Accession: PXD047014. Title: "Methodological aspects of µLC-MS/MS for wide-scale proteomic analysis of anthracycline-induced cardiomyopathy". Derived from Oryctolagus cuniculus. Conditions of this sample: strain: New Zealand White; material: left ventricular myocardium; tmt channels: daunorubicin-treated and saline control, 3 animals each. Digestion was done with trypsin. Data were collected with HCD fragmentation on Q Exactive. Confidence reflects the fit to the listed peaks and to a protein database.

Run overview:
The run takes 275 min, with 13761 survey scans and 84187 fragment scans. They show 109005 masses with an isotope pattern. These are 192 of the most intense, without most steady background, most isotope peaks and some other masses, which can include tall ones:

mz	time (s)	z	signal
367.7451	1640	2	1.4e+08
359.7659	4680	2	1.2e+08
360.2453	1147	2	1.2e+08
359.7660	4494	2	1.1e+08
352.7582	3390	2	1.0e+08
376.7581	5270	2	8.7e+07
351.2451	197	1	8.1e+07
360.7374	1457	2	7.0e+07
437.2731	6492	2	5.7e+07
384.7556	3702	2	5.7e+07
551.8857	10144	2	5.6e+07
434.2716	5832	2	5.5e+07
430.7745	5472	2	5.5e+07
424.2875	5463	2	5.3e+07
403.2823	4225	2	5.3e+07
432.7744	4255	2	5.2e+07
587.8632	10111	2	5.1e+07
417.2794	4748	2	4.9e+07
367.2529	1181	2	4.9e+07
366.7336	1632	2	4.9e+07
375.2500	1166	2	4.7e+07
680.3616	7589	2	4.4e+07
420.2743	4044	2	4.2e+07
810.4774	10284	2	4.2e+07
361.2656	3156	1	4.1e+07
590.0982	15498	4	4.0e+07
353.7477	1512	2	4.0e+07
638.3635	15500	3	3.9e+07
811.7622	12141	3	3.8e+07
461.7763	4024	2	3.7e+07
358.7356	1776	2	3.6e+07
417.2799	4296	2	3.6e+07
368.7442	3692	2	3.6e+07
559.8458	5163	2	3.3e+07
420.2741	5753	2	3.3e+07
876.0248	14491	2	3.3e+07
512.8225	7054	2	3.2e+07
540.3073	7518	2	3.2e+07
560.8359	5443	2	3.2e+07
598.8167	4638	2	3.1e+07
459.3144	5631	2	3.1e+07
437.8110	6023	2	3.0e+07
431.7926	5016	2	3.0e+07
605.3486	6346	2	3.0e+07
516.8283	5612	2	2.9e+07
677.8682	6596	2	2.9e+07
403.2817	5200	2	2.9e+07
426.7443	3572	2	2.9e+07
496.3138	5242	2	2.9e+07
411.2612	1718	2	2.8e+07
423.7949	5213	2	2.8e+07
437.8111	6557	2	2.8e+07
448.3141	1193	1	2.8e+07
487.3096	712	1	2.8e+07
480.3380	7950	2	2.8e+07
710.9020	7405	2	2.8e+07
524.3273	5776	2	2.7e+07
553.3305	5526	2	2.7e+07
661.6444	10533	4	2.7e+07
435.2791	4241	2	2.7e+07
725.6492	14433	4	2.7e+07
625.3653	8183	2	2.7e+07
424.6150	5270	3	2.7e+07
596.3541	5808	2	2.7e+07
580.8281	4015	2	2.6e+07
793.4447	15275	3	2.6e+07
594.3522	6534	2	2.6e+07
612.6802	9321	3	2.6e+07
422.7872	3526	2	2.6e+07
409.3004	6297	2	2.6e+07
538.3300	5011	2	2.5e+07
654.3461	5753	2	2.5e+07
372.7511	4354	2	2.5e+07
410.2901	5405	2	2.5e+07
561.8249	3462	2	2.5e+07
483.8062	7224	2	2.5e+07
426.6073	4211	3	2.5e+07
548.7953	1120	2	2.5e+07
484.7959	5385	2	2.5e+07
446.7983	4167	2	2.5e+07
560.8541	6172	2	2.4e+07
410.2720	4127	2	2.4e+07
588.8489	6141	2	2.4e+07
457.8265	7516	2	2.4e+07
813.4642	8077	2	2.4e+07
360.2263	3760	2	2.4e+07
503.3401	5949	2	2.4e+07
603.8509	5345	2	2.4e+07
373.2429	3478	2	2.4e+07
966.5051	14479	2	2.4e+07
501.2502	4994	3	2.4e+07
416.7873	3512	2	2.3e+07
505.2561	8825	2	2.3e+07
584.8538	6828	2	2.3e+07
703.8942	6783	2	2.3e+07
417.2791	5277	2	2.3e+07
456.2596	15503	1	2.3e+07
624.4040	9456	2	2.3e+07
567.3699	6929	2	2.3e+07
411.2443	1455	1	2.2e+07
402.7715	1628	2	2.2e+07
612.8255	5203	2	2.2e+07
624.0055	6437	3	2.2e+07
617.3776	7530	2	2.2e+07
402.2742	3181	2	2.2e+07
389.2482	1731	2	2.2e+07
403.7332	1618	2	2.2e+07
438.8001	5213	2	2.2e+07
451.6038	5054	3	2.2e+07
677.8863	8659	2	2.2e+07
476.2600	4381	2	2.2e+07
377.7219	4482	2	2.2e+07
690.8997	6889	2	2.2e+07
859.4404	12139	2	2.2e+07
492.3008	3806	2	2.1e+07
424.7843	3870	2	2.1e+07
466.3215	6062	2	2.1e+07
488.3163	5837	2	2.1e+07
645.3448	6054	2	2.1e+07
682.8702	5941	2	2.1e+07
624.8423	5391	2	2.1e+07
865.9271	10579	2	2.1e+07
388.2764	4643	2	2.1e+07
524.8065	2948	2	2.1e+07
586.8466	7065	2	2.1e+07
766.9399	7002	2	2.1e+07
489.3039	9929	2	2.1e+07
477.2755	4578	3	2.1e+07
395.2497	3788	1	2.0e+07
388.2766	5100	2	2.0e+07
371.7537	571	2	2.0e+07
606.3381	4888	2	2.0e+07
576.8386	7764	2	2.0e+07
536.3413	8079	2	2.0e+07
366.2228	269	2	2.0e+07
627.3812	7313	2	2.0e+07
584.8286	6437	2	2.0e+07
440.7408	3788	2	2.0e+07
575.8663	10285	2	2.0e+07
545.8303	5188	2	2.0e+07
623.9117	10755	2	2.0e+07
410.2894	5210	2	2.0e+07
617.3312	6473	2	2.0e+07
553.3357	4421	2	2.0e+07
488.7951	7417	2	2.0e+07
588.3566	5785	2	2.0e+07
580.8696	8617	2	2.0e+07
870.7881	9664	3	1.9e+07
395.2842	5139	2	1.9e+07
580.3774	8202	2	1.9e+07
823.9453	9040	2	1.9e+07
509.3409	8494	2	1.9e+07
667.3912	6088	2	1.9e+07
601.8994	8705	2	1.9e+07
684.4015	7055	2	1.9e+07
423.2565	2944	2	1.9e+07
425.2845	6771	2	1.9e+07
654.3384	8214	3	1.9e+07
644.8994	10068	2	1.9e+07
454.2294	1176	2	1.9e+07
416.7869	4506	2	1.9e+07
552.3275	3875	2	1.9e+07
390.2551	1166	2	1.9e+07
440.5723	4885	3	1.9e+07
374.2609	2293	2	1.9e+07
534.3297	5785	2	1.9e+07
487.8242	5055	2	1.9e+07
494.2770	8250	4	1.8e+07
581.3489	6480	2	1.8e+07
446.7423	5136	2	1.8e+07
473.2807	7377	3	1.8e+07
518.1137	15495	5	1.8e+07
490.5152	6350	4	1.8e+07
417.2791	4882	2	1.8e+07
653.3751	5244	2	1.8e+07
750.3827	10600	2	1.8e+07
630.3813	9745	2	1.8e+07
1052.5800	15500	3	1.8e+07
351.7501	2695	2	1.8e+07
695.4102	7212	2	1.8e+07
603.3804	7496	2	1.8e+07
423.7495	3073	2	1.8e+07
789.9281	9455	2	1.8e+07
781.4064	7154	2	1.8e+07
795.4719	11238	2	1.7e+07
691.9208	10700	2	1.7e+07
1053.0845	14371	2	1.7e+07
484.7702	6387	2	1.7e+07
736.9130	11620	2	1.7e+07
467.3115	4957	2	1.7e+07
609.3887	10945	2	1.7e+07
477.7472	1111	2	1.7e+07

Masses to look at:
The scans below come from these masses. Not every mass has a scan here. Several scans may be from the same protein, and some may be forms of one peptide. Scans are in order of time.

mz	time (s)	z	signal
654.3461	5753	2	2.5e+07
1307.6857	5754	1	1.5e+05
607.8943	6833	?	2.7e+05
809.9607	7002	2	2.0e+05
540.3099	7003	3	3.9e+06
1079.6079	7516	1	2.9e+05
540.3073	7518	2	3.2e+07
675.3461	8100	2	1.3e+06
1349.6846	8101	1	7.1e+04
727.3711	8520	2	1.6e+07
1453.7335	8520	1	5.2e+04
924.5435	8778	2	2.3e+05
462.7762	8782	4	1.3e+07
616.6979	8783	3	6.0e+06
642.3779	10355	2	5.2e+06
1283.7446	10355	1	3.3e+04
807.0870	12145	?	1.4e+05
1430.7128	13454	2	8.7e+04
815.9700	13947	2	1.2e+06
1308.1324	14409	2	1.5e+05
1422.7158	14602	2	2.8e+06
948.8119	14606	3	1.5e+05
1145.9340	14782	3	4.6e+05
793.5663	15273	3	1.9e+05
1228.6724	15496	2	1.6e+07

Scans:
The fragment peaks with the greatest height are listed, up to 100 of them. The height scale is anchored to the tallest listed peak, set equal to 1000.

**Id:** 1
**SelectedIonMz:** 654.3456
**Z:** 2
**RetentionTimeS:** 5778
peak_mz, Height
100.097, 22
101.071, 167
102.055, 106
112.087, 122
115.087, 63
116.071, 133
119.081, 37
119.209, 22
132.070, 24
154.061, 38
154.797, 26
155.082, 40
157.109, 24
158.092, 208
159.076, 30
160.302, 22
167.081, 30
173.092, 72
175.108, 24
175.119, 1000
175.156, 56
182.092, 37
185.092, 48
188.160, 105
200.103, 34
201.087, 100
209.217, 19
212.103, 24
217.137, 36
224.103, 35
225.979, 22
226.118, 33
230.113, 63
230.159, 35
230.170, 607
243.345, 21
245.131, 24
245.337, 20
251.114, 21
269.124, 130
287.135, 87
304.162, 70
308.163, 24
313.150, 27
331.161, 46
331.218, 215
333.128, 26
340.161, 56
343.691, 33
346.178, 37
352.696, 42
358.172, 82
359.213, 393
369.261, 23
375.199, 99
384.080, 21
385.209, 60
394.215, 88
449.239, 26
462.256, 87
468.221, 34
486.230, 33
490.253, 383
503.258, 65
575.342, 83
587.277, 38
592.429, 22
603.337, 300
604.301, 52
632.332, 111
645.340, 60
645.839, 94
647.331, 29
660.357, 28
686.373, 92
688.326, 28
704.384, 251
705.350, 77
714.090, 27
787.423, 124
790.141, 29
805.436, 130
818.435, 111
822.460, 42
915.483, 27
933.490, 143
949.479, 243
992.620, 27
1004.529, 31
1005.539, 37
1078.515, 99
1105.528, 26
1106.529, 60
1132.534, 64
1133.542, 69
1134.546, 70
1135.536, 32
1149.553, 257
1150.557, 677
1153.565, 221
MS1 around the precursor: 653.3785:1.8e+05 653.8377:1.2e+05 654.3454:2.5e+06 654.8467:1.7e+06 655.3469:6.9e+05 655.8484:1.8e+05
Assigned peaks:
mz,ion
175.119,y1+
304.162,y2+
375.199,y3+
503.258,y4+
604.301,y5+
705.350,y6+
818.435,y7+
949.479,y8+
359.213,b1+
490.253,b2+
603.337,b3+
704.384,b4+
805.436,b5+
933.490,b6+
1004.529,b7+
157.109,y1-H2O+
158.092,y1-NH3+
287.135,y2-NH3+
358.172,y3-NH3+
486.230,y4-NH3+
587.277,y5-NH3+
688.326,y6-NH3+
686.373,b4-H2O+
787.423,b5-H2O+
915.483,b6-H2O+
331.218,a1+
462.256,a2+
575.342,a3+
645.340,precursor-H2O++
173.092,int AE-CO
200.103,int QA
201.087,int AE
212.103,int TQ-H2O
217.137,int ML-CO
230.113,int TQ
245.131,int ML
313.150,int TTQ-H2O
331.161,int TTQ
346.178,int MLT
101.071,imm. Q
102.055,imm. E
112.087,imm. R-NH3
230.170,intact tag
645.839,precursor-H2O++ iso1
1005.539,b7+ iso1
Call: (tmt)-EMLTTQAER - 0.99

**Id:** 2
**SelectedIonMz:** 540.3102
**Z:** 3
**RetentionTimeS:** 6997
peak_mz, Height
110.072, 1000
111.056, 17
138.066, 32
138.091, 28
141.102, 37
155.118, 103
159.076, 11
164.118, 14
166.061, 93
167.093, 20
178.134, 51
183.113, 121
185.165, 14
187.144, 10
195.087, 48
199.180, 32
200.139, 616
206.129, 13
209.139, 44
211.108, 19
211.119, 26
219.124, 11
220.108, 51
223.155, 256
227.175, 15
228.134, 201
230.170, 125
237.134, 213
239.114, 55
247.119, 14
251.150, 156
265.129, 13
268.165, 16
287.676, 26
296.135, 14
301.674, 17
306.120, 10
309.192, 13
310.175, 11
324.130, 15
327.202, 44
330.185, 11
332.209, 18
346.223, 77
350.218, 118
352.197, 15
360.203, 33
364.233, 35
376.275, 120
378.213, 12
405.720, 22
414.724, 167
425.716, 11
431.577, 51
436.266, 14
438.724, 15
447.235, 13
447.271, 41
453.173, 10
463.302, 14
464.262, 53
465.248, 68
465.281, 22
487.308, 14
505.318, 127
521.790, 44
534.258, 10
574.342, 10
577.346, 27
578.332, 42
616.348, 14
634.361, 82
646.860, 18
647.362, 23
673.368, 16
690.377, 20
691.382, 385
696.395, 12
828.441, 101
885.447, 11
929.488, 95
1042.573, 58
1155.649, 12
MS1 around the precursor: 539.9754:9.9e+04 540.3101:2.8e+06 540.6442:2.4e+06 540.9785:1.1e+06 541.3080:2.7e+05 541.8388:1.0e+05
Assigned peaks:
mz,ion
376.275,y1+
505.318,y2+
634.361,y3+
691.382,y4+
828.441,y5+
414.724,y5++
929.488,y6+
465.248,y6++
1042.573,y7+
521.790,y7++
1155.649,y8+
578.332,y8++
646.860,y9++
431.577,y9+++
696.395,y10++
228.134,b2+
327.202,b3+
464.262,b4+
577.346,b5+
487.308,y2-H2O+
616.348,y3-H2O+
673.368,y4-H2O+
405.720,y5-H2O++
211.108,b2-NH3+
309.192,b3-H2O+
310.175,b3-NH3+
447.235,b4-NH3+
200.139,a2+
436.266,a4+
167.093,int HG-CO
195.087,int HG
199.180,int II-CO
209.139,int VH-CO
211.119,int TH-CO
223.155,int HI-CO
227.175,int II
237.134,int VH
239.114,int TH
251.150,int HI
296.135,int THG
306.120,int HGE-H2O
324.130,int HGE
350.218,int LVH
352.197,int ITH
364.233,int HII
453.173,int HGEE
463.302,int LVHI
465.281,int HIIT
110.072,imm. H
230.170,intact tag
647.362,y9++ iso1
Call: NLVHIITHGEEK(tmt) - 0.99

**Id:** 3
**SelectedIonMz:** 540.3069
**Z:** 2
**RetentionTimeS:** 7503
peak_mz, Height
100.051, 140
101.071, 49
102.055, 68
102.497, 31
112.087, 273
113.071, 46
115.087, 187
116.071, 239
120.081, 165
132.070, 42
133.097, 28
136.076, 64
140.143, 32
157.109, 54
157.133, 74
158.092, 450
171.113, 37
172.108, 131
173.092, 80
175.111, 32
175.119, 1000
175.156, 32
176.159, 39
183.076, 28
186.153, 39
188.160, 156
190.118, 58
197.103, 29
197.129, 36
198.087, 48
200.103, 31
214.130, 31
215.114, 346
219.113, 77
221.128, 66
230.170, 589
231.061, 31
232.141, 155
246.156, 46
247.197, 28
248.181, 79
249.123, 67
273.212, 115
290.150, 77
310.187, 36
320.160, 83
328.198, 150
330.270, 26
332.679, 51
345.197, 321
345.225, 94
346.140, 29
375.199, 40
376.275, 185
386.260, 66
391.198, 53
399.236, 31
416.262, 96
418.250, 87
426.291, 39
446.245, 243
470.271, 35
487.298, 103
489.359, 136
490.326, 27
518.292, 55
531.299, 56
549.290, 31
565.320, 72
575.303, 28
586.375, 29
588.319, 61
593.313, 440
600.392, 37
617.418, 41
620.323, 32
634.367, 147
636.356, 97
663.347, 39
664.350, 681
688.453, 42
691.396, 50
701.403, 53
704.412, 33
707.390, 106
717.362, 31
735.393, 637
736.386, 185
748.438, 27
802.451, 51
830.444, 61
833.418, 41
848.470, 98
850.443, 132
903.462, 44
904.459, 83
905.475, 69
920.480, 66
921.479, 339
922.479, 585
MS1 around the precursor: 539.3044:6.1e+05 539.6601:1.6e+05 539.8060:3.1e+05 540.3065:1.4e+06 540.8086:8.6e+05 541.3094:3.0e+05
Assigned peaks:
mz,ion
175.119,y1+
232.141,y2+
345.225,y3+
416.262,y4+
487.298,y5+
634.367,y6+
345.197,b1+
446.245,b2+
593.313,b3+
664.350,b4+
735.393,b5+
848.470,b6+
157.109,y1-H2O+
158.092,y1-NH3+
214.130,y2-H2O+
215.114,y2-NH3+
328.198,y3-NH3+
399.236,y4-NH3+
470.271,y5-NH3+
575.303,b3-H2O+
418.250,a2+
565.320,a3+
636.356,a4+
707.390,a5+
531.299,precursor-H2O++
171.113,int LG
219.113,int FA
221.128,int TF-CO
249.123,int TF
290.150,int FAA
320.160,int TFA
391.198,int TFAA
112.087,imm. R-NH3
120.081,imm. F
230.170,intact tag
Call: (tmt)-DTFAALGR - 0.99

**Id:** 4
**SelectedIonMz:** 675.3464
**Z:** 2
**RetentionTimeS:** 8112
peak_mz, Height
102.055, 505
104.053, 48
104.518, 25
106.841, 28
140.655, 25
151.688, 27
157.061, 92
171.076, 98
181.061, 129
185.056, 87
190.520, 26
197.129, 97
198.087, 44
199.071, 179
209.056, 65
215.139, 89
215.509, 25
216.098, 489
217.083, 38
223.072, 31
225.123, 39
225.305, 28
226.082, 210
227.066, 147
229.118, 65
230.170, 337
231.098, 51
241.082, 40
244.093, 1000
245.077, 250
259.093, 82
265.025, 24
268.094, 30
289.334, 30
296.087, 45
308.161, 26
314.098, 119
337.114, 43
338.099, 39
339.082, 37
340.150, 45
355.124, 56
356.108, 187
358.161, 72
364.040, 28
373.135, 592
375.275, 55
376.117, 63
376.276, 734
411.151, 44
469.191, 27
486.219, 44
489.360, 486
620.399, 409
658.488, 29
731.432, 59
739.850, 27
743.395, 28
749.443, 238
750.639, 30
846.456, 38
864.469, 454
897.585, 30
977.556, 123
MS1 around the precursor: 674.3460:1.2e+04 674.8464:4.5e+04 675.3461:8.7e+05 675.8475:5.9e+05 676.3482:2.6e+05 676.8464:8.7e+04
Assigned peaks:
mz,ion
376.276,y1+
489.360,y2+
620.399,y3+
749.443,y4+
864.469,y5+
977.556,y6+
244.093,b2+
373.135,b3+
486.219,b4+
731.432,y4-H2O+
846.456,y5-H2O+
226.082,b2-H2O+
227.066,b2-NH3+
355.124,b3-H2O+
356.108,b3-NH3+
469.191,b4-NH3+
216.098,a2+
217.083,int DE-CO
229.118,int ID
231.098,int EE-CO
241.082,int EE-H2O
245.077,int DE
259.093,int EE
340.150,int EID-H2O
358.161,int EID
376.117,int DEM
102.055,imm. E
104.053,imm. M
230.170,intact tag
Call: NEEIDEMIK(tmt) - 0.99

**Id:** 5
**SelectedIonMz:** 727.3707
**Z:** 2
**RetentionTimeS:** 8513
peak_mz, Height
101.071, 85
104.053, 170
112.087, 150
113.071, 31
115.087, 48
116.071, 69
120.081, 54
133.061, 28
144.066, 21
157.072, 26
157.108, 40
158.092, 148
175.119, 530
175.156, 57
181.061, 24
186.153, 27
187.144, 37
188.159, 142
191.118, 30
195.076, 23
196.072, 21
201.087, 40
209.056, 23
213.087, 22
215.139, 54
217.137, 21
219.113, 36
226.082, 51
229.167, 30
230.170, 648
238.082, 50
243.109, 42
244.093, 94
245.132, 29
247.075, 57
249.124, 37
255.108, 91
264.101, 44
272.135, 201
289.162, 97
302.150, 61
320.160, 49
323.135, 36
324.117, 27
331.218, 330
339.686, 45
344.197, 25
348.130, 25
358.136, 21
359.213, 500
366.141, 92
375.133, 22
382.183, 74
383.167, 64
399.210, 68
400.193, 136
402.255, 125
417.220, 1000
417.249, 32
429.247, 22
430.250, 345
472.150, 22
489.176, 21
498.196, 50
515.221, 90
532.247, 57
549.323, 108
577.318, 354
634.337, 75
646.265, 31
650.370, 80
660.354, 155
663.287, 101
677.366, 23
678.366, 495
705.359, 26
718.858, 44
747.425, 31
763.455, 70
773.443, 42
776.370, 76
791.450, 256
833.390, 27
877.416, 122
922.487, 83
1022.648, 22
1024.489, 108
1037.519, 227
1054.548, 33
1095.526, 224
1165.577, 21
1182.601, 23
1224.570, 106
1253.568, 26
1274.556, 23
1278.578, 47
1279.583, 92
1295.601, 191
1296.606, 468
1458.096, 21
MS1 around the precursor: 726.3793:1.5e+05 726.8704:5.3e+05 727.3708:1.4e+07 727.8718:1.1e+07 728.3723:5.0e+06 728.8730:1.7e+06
Assigned peaks:
mz,ion
175.119,y1+
289.162,y2+
417.220,y3+
532.247,y4+
663.287,y5+
776.370,y6+
877.416,y7+
1024.489,y8+
1095.526,y9+
359.213,b1+
430.250,b2+
577.318,b3+
678.366,b4+
791.450,b5+
922.487,b6+
1037.519,b7+
1165.577,b8+
157.108,y1-H2O+
158.092,y1-NH3+
272.135,y2-NH3+
399.210,y3-H2O+
400.193,y3-NH3+
515.221,y4-NH3+
646.265,y5-NH3+
660.354,b4-H2O+
773.443,b5-H2O+
331.218,a1+
402.255,a2+
549.323,a3+
650.370,a4+
763.455,a5+
718.858,precursor-NH3++
187.144,int TI-CO
191.118,int AF-CO
215.139,int TI
217.137,int IM-CO
219.113,int AF
243.109,int QN
244.093,int DQ
245.132,int IM
247.075,int MD
249.124,int FT
302.150,int AFT-H2O
320.160,int AFT
358.136,int DQN
375.133,int MDQ
489.176,int MDQN
101.071,imm. Q
104.053,imm. M
112.087,imm. R-NH3
120.081,imm. F
230.170,intact tag
Call: (tmt)-EAFTIMDQNR - 0.99

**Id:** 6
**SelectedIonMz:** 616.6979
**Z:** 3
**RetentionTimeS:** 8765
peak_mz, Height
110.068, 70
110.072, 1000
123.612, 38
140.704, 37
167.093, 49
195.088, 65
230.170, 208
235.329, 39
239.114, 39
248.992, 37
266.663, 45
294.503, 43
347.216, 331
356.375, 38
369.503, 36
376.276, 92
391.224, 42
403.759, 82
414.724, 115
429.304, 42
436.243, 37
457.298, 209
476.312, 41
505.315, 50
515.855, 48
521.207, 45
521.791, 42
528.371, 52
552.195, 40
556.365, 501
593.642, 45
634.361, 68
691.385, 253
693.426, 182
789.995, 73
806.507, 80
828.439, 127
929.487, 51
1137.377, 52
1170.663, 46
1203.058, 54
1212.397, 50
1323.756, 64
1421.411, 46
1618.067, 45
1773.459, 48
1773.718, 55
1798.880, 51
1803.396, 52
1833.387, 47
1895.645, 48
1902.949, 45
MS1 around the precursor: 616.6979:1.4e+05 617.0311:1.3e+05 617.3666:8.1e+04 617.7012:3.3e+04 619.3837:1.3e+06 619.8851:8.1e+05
Against scan 2, this peptide measures about 229.16 Da heavier. The peaks in common include that scan's y1+, y2+, y3+, y4+, y5+, y5++, y6+ and y7++. Moved by the same mass: scan 2's b2+ to 457.298, b3+ to 556.365, b4+ to 693.426, b5+ to 806.507.
Assigned peaks:
mz,ion
376.276,y1+
505.315,y2+
634.361,y3+
691.385,y4+
828.439,y5+
414.724,y5++
929.487,y6+
521.791,y7++
457.298,b2+
556.365,b3+
693.426,b4+
347.216,b4++
806.507,b5+
403.759,b5++
429.304,a2+
528.371,a3+
167.093,int HG-CO
195.088,int HG
239.114,int TH
110.072,imm. H
230.170,intact tag
Call: (tmt)-NLVHIITHGEEK(tmt) - 0.99

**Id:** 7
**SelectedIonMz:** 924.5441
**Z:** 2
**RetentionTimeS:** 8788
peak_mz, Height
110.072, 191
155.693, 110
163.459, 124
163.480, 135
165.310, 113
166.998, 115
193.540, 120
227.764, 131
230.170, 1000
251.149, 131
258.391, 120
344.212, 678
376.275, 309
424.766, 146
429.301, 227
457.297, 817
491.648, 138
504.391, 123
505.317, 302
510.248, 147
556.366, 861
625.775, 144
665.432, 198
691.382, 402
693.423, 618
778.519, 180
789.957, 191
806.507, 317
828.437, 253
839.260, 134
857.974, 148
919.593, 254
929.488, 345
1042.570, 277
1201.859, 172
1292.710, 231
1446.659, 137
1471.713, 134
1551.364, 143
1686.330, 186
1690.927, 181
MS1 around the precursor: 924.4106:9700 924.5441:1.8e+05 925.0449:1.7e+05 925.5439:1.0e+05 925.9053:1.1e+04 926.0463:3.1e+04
The same neutral mass as scan 6, in a different charge state and at about the same time. Recurring here: that scan's b3+, b4+, b5+, y1+, y2+, y4+, y5+ and y6+.
Assigned peaks:
mz,ion
376.275,y1+
505.317,y2+
691.382,y4+
828.437,y5+
929.488,y6+
1042.570,y7+
1292.710,y9+
344.212,b1+
457.297,b2+
556.366,b3+
693.423,b4+
806.507,b5+
919.593,b6+
429.301,a2+
665.432,a4+
251.149,int HI
110.072,imm. H
230.170,intact tag
Call: (tmt)-NLVHIITHGEEK(tmt) - 0.99

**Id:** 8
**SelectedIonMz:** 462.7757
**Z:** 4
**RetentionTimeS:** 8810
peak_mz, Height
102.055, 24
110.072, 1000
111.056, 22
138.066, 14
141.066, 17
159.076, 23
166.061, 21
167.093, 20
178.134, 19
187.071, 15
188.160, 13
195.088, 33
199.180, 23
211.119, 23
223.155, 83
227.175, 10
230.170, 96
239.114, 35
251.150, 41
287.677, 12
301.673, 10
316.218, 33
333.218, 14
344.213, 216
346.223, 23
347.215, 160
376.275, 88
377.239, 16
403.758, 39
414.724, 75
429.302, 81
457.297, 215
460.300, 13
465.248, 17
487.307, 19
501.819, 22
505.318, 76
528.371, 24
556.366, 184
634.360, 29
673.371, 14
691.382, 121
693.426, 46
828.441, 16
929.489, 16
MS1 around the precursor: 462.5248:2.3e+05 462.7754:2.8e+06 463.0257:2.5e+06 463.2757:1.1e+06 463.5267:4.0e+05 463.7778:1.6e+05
The same neutral mass as scan 7, at another charge and at about the same time. Recurring here: that scan's b2+, b3+, b4+, y1+, y2+, y4+, y5+ and y6+.
Assigned peaks:
mz,ion
376.275,y1+
505.318,y2+
634.360,y3+
691.382,y4+
828.441,y5+
414.724,y5++
929.489,y6+
465.248,y6++
344.213,b1+
457.297,b2+
556.366,b3+
693.426,b4+
347.215,b4++
403.758,b5++
460.300,b6++
487.307,y2-H2O+
673.371,y4-H2O+
501.819,b7-H2O++
316.218,a1+
429.302,a2+
528.371,a3+
159.076,int GE-CO
167.093,int HG-CO
187.071,int GE
195.088,int HG
199.180,int II-CO
211.119,int TH-CO
223.155,int HI-CO
227.175,int II
239.114,int TH
251.150,int HI
102.055,imm. E
110.072,imm. H
230.170,intact tag
Call: (tmt)-NLVHIITHGEEK(tmt) - 0.99

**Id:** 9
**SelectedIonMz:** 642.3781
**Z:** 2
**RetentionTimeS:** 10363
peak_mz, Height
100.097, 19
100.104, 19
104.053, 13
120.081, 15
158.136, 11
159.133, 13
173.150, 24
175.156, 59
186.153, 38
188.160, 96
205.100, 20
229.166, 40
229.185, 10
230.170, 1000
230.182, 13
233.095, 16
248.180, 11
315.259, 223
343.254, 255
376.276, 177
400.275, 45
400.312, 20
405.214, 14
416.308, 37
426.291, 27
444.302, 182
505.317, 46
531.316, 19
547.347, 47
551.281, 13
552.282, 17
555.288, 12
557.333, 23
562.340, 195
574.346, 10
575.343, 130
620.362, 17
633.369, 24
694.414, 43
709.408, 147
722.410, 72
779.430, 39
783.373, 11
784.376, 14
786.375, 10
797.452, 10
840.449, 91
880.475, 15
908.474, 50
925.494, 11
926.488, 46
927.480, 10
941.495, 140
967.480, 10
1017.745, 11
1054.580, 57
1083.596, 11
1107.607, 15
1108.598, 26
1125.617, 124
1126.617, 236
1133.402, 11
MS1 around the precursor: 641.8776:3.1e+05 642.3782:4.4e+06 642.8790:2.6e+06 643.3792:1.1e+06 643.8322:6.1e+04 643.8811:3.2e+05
Assigned peaks:
mz,ion
376.276,y1+
505.317,y2+
562.340,y3+
709.408,y4+
840.449,y5+
941.495,y6+
343.254,b1+
444.302,b2+
575.343,b3+
722.410,b4+
779.430,b5+
908.474,b6+
426.291,b2-H2O+
557.333,b3-H2O+
315.259,a1+
416.308,a2+
547.347,a3+
694.414,a4+
880.475,a6+
633.369,precursor-H2O++
205.100,int TM-CO
233.095,int TM
104.053,imm. M
120.081,imm. F
230.170,intact tag
Call: (tmt)-LTMFGEK(tmt) - 0.99

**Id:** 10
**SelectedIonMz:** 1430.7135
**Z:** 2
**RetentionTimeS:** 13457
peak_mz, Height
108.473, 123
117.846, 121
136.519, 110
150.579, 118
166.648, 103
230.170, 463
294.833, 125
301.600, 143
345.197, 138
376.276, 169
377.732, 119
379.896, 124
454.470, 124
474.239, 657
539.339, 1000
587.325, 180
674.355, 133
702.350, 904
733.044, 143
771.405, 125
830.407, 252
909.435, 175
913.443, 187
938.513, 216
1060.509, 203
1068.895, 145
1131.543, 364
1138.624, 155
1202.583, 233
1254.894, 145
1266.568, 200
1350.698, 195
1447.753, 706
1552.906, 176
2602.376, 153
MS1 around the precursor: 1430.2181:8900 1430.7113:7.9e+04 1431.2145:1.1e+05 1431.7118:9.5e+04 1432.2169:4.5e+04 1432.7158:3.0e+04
Assigned peaks:
mz,ion
376.276,y1+
539.339,y2+
938.513,y6+
1138.624,y8+
1350.698,y10+
1447.753,y11+
345.197,b1+
474.239,b2+
587.325,b3+
702.350,b4+
830.407,b5+
913.443,b6-CH4SO+
1060.509,b7-CH4SO+
1131.543,b8-CH4SO+
1202.583,b9-CH4SO+
674.355,a4+
230.170,intact tag
Call: (tmt)-DEIDQM(ox)FAAFPPDVTGNLDYK(tmt) - 0.99

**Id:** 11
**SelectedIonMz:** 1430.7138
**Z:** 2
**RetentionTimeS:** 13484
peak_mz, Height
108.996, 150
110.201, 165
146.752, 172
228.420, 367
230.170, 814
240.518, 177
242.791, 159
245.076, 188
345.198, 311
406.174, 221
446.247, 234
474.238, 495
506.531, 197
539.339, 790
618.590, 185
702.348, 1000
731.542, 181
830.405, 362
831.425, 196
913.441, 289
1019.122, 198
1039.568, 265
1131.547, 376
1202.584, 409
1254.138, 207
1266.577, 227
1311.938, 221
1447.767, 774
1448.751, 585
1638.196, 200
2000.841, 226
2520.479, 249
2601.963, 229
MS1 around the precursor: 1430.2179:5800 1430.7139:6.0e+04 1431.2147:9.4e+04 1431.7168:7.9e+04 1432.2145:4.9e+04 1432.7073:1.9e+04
The same precursor as scan 10 and at about the same time. Shared peaks include that scan's b1+, b2+, b4+, b5+, y2+ and y11+.
Assigned peaks:
mz,ion
539.339,y2+
1039.568,y7+
1447.767,y11+
345.198,b1+
474.238,b2+
702.348,b4+
830.405,b5+
1266.577,b9+
913.441,b6-CH4SO+
1131.547,b8-CH4SO+
1202.584,b9-CH4SO+
446.247,a2+
230.170,intact tag
Call: (tmt)-DEIDQM(ox)FAAFPPDVTGNLDYK(tmt) - 0.90

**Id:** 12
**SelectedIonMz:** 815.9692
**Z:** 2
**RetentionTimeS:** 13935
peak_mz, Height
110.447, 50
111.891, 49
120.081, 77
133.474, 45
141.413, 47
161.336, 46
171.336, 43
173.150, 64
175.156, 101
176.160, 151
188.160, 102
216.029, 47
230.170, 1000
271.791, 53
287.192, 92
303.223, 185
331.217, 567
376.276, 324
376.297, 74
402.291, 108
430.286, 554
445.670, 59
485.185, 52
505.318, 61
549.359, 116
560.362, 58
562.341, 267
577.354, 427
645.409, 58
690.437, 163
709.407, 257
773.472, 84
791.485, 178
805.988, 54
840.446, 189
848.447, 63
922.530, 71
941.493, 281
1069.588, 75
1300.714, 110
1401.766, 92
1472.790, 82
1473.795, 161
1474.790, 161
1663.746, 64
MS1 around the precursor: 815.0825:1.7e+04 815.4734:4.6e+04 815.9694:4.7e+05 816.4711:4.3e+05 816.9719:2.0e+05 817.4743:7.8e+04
Compared with scan 9, the neutral mass is about 347.18 Da heavier. The peaks in common include that scan's y1+, y2+, y3+, y4+, y5+ and y6+. Shifted by that mass: scan 9's b1+ to 690.437 (b4+ here), b2+ to 791.485 (b5+ here), b3+ to 922.530 (b6+ here), b4+ to 1069.588 (b7+ here).
Assigned peaks:
mz,ion
376.276,y1+
505.318,y2+
562.341,y3+
709.407,y4+
840.446,y5+
941.493,y6+
1300.714,y9+
331.217,b1+
430.286,b2+
577.354,b3+
690.437,b4+
791.485,b5+
922.530,b6+
1069.588,b7+
773.472,b5-H2O+
303.223,a1+
402.291,a2+
549.359,a3+
120.081,imm. F
230.170,intact tag
Call: (tmt)-TVFLTMFGEK(tmt) - 0.99

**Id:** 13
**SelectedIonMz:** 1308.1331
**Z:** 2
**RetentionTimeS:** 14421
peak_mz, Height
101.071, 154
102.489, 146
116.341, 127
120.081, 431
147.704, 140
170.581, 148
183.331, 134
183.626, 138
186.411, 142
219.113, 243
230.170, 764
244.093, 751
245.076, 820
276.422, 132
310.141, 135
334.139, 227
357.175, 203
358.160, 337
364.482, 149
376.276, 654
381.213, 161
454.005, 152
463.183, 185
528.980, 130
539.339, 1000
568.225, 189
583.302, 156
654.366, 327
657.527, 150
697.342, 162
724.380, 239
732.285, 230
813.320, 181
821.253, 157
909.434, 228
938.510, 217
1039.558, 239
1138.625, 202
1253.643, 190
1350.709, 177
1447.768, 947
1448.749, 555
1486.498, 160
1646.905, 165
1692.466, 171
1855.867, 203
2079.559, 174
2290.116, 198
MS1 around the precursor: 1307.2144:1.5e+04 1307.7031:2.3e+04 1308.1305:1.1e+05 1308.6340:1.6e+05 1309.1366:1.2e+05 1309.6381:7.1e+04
Compared with scan 10, the neutral mass is about 245.16 Da lighter. Recurring here: scan 10's y1+, y2+, y6+, y8+, y10+ and y11+.
Assigned peaks:
mz,ion
376.276,y1+
539.339,y2+
654.366,y3+
938.510,y6+
1039.558,y7+
1138.625,y8+
1253.643,y9+
1350.709,y10+
1447.768,y11+
724.380,y11++
245.076,b2+
358.160,b3+
732.285,b6+
219.113,int FA
244.093,int DQ
310.141,int PPD
357.175,int IDQ
101.071,imm. Q
120.081,imm. F
230.170,intact tag
Call: DEIDQMFAAFPPDVTGNLDYK(tmt) - 0.99

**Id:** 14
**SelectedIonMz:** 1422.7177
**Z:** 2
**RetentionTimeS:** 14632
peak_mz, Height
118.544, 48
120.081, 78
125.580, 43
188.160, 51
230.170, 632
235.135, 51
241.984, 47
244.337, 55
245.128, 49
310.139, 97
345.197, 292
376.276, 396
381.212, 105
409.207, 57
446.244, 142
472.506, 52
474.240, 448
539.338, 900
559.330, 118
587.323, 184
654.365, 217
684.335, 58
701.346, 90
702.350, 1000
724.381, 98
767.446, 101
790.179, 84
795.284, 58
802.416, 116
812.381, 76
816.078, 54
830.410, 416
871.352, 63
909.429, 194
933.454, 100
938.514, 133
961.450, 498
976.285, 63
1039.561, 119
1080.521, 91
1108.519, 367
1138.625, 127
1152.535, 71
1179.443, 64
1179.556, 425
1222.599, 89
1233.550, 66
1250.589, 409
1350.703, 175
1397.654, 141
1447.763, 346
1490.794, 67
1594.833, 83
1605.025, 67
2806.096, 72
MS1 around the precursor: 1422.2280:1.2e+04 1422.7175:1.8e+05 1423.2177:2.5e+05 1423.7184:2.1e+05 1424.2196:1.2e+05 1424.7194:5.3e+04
Relative to scan 13, the neutral mass is about 229.17 Da heavier. The peaks in common include that scan's y2+, y3+, y6+, y7+, y8+, y10+, y11+ and y11++. Moved by the same mass: that scan's b2+ to 474.240, b3+ to 587.323, b6+ to 961.450.
Assigned peaks:
mz,ion
376.276,y1+
539.338,y2+
654.365,y3+
767.446,y4+
938.514,y6+
1039.561,y7+
1138.625,y8+
1350.703,y10+
1447.763,y11+
724.381,y11++
1594.833,y12+
345.197,b1+
474.240,b2+
587.323,b3+
702.350,b4+
830.410,b5+
961.450,b6+
1108.519,b7+
1179.556,b8+
1250.589,b9+
1397.654,b10+
684.335,b4-H2O+
446.244,a2+
559.330,a3+
802.416,a5+
933.454,a6+
1080.521,a7+
1222.599,a9+
245.128,int FP
310.139,int PPD
409.207,int PPDV
120.081,imm. F
230.170,intact tag
Call: (tmt)-DEIDQMFAAFPPDVTGNLDYK(tmt) - 0.99

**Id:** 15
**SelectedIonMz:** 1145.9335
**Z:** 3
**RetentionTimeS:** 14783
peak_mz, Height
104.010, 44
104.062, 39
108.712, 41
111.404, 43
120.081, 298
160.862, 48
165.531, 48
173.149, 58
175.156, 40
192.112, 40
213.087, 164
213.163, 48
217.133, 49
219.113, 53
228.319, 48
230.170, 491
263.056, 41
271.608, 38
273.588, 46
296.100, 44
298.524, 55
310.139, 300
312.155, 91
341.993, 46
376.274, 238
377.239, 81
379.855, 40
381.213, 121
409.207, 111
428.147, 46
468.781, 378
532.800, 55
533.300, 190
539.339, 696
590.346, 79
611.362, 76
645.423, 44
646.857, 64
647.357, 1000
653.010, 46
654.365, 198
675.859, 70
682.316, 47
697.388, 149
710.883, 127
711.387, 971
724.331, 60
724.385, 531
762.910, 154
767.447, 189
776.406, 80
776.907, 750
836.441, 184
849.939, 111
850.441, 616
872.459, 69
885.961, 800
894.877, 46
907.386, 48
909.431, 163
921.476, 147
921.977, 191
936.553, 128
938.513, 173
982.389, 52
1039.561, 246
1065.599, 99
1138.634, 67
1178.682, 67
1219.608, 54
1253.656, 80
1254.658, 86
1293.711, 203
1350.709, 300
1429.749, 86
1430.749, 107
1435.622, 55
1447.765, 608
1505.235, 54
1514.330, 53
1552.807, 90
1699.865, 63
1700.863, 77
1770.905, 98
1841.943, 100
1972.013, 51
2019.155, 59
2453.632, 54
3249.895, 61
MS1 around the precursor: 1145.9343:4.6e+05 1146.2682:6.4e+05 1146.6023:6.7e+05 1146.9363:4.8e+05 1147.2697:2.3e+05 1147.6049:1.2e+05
Against scan 14, the neutral mass is about 591.36 Da heavier. The peaks in common include scan 14's y3+, y4+, y6+, y7+, y8+, y10+, y11+ and y11++. Moved by the same mass: that scan's b1+ to 936.553 (b4+ here), b2+ to 1065.599 (b5+ here), b3+ to 1178.682 (b6+ here), b4+ to 1293.711 (b7+ here), b6+ to 1552.807 (b9+ here).
Assigned peaks:
mz,ion
376.274,y1+
539.339,y2+
654.365,y3+
767.447,y4+
938.513,y6+
1039.561,y7+
1138.634,y8+
1253.656,y9+
1350.709,y10+
675.859,y10++
1447.765,y11+
724.385,y11++
377.239,b1+
936.553,b4+
468.781,b4++
1065.599,b5+
533.300,b5++
1178.682,b6+
1293.711,b7+
647.357,b7++
711.387,b8++
1552.807,b9+
776.907,b9++
1699.865,b10+
850.441,b10++
1770.905,b11+
885.961,b11++
1841.943,b12+
921.476,b12++
1429.749,y11-H2O+
213.087,int PD
219.113,int FA
310.139,int PPD
312.155,int PDV
409.207,int PPDV
120.081,imm. F
230.170,intact tag
921.977,b12++ iso1
1254.658,y9+ iso1
1430.749,y11-H2O+ iso1
1700.863,b10+ iso1
Call: (tmt)-FSK(tmt)DEIDQMFAAFPPDVTGNLDYK(tmt) - 0.99

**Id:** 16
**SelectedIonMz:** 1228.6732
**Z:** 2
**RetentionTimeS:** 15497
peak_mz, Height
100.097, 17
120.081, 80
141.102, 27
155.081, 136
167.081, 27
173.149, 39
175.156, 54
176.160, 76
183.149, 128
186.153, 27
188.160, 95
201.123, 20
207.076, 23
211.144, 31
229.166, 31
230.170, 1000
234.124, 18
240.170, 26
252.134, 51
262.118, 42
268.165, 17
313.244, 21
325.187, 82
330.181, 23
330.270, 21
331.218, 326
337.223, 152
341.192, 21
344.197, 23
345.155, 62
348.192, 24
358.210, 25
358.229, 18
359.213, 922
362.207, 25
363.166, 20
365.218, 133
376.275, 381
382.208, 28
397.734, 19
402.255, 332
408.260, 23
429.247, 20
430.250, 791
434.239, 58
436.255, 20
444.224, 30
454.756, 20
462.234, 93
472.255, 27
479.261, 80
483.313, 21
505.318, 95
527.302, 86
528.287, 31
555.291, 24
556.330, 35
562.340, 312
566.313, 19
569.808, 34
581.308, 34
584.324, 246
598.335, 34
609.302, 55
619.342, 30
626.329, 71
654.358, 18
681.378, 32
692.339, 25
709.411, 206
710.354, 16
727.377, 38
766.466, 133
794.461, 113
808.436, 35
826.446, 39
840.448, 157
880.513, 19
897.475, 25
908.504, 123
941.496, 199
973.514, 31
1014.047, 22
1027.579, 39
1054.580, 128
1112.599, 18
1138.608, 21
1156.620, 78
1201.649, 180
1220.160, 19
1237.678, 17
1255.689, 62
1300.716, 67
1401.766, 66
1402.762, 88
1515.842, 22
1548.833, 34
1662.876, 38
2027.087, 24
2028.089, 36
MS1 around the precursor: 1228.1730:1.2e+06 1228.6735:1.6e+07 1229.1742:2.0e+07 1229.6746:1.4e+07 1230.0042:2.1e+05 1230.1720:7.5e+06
Compared with scan 12, the neutral mass is about 825.41 Da heavier. Shared peaks include that scan's y1+, y2+, y3+, y4+, y5+, y6+ and y9+. Moved by the same mass: scan 12's b1+ to 1156.620 (b9+ here), b2+ to 1255.689 (b10+ here), b3+ to 1402.762 (b11+ here), b4+ to 1515.842 (b12+ here).
Assigned peaks:
mz,ion
376.275,y1+
505.318,y2+
562.340,y3+
709.411,y4+
840.448,y5+
941.496,y6+
1054.580,y7+
1201.649,y8+
1300.716,y9+
1401.766,y10+
1548.833,y11+
1662.876,y12+
2027.087,y16+
1014.047,y16++
359.213,b1+
430.250,b2+
527.302,b3+
584.324,b4+
681.378,b5+
794.461,b6+
908.504,b7+
1156.620,b9+
1255.689,b10+
1402.762,b11+
1515.842,b12+
566.313,b4-H2O+
1138.608,b9-H2O+
1237.678,b10-H2O+
331.218,a1+
402.255,a2+
556.330,a4+
766.466,a6+
880.513,a7+
1220.160,precursor-NH3++
155.081,int PG
183.149,int PI-CO
201.123,int TV
211.144,int PI
234.124,int NF-CO
252.134,int PGP
262.118,int NF
268.165,int GPI
325.187,int PIN
330.181,int FTV-H2O
344.197,int FLT-H2O
345.155,int NFT-H2O
348.192,int FTV
362.207,int FLT
363.166,int NFT
365.218,int PGPI
382.208,int GPIN
462.234,int NFTV
472.255,int PINF
479.261,int PGPIN
626.329,int PGPINF
120.081,imm. F
230.170,intact tag
2028.089,y16+ iso1
Call: (tmt)-EAPGPINFTVFLTMFGEK(tmt) - 0.99

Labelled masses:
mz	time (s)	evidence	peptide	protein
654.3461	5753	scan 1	(tmt)-EMLTTQAER	MYL2
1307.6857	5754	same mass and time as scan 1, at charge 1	(tmt)-EMLTTQAER	MYL2
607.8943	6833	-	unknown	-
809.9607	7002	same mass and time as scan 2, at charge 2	NLVHIITHGEEK(tmt)	MYL2
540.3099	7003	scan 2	NLVHIITHGEEK(tmt)	MYL2
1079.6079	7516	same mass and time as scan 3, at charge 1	(tmt)-DTFAALGR	MYL2
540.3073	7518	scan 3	(tmt)-DTFAALGR	MYL2
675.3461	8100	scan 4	NEEIDEMIK(tmt)	MYL2
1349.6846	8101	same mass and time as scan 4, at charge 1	NEEIDEMIK(tmt)	MYL2
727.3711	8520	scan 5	(tmt)-EAFTIMDQNR	MYL2
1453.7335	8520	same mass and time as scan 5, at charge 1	(tmt)-EAFTIMDQNR	MYL2
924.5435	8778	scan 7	(tmt)-NLVHIITHGEEK(tmt)	MYL2
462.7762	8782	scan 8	(tmt)-NLVHIITHGEEK(tmt)	MYL2
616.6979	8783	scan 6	(tmt)-NLVHIITHGEEK(tmt)	MYL2
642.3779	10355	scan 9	(tmt)-LTMFGEK(tmt)	MYL2 (or a close relative)
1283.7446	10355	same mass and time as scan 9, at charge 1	(tmt)-LTMFGEK(tmt)	MYL2 (or a close relative)
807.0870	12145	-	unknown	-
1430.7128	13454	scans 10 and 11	(tmt)-DEIDQM(ox)FAAFPPDVTGNLDYK(tmt)	MYL2
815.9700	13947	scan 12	(tmt)-TVFLTMFGEK(tmt)	MYL2 (or a close relative)
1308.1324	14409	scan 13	DEIDQMFAAFPPDVTGNLDYK(tmt)	MYL2
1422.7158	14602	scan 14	(tmt)-DEIDQMFAAFPPDVTGNLDYK(tmt)	MYL2
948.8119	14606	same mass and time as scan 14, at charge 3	(tmt)-DEIDQMFAAFPPDVTGNLDYK(tmt)	MYL2
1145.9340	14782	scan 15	(tmt)-FSK(tmt)DEIDQMFAAFPPDVTGNLDYK(tmt)	MYL2
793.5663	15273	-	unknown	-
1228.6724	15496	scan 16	(tmt)-EAPGPINFTVFLTMFGEK(tmt)	MYL2

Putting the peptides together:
- Scans 1, 2, 3, 4, 5, 6, 7, 8, 9, 10, 11, 12, 13, 14, 15 and 16: 10 peptides of Myosin regulatory light chain 2, ventricular/cardiac muscle isoform (MYL2, Q7M2V4). These scans cover residues 31-40, 51-58, 63-89 and 121-165 of its 165 residues. 2 of the peptides could also come from a close relative.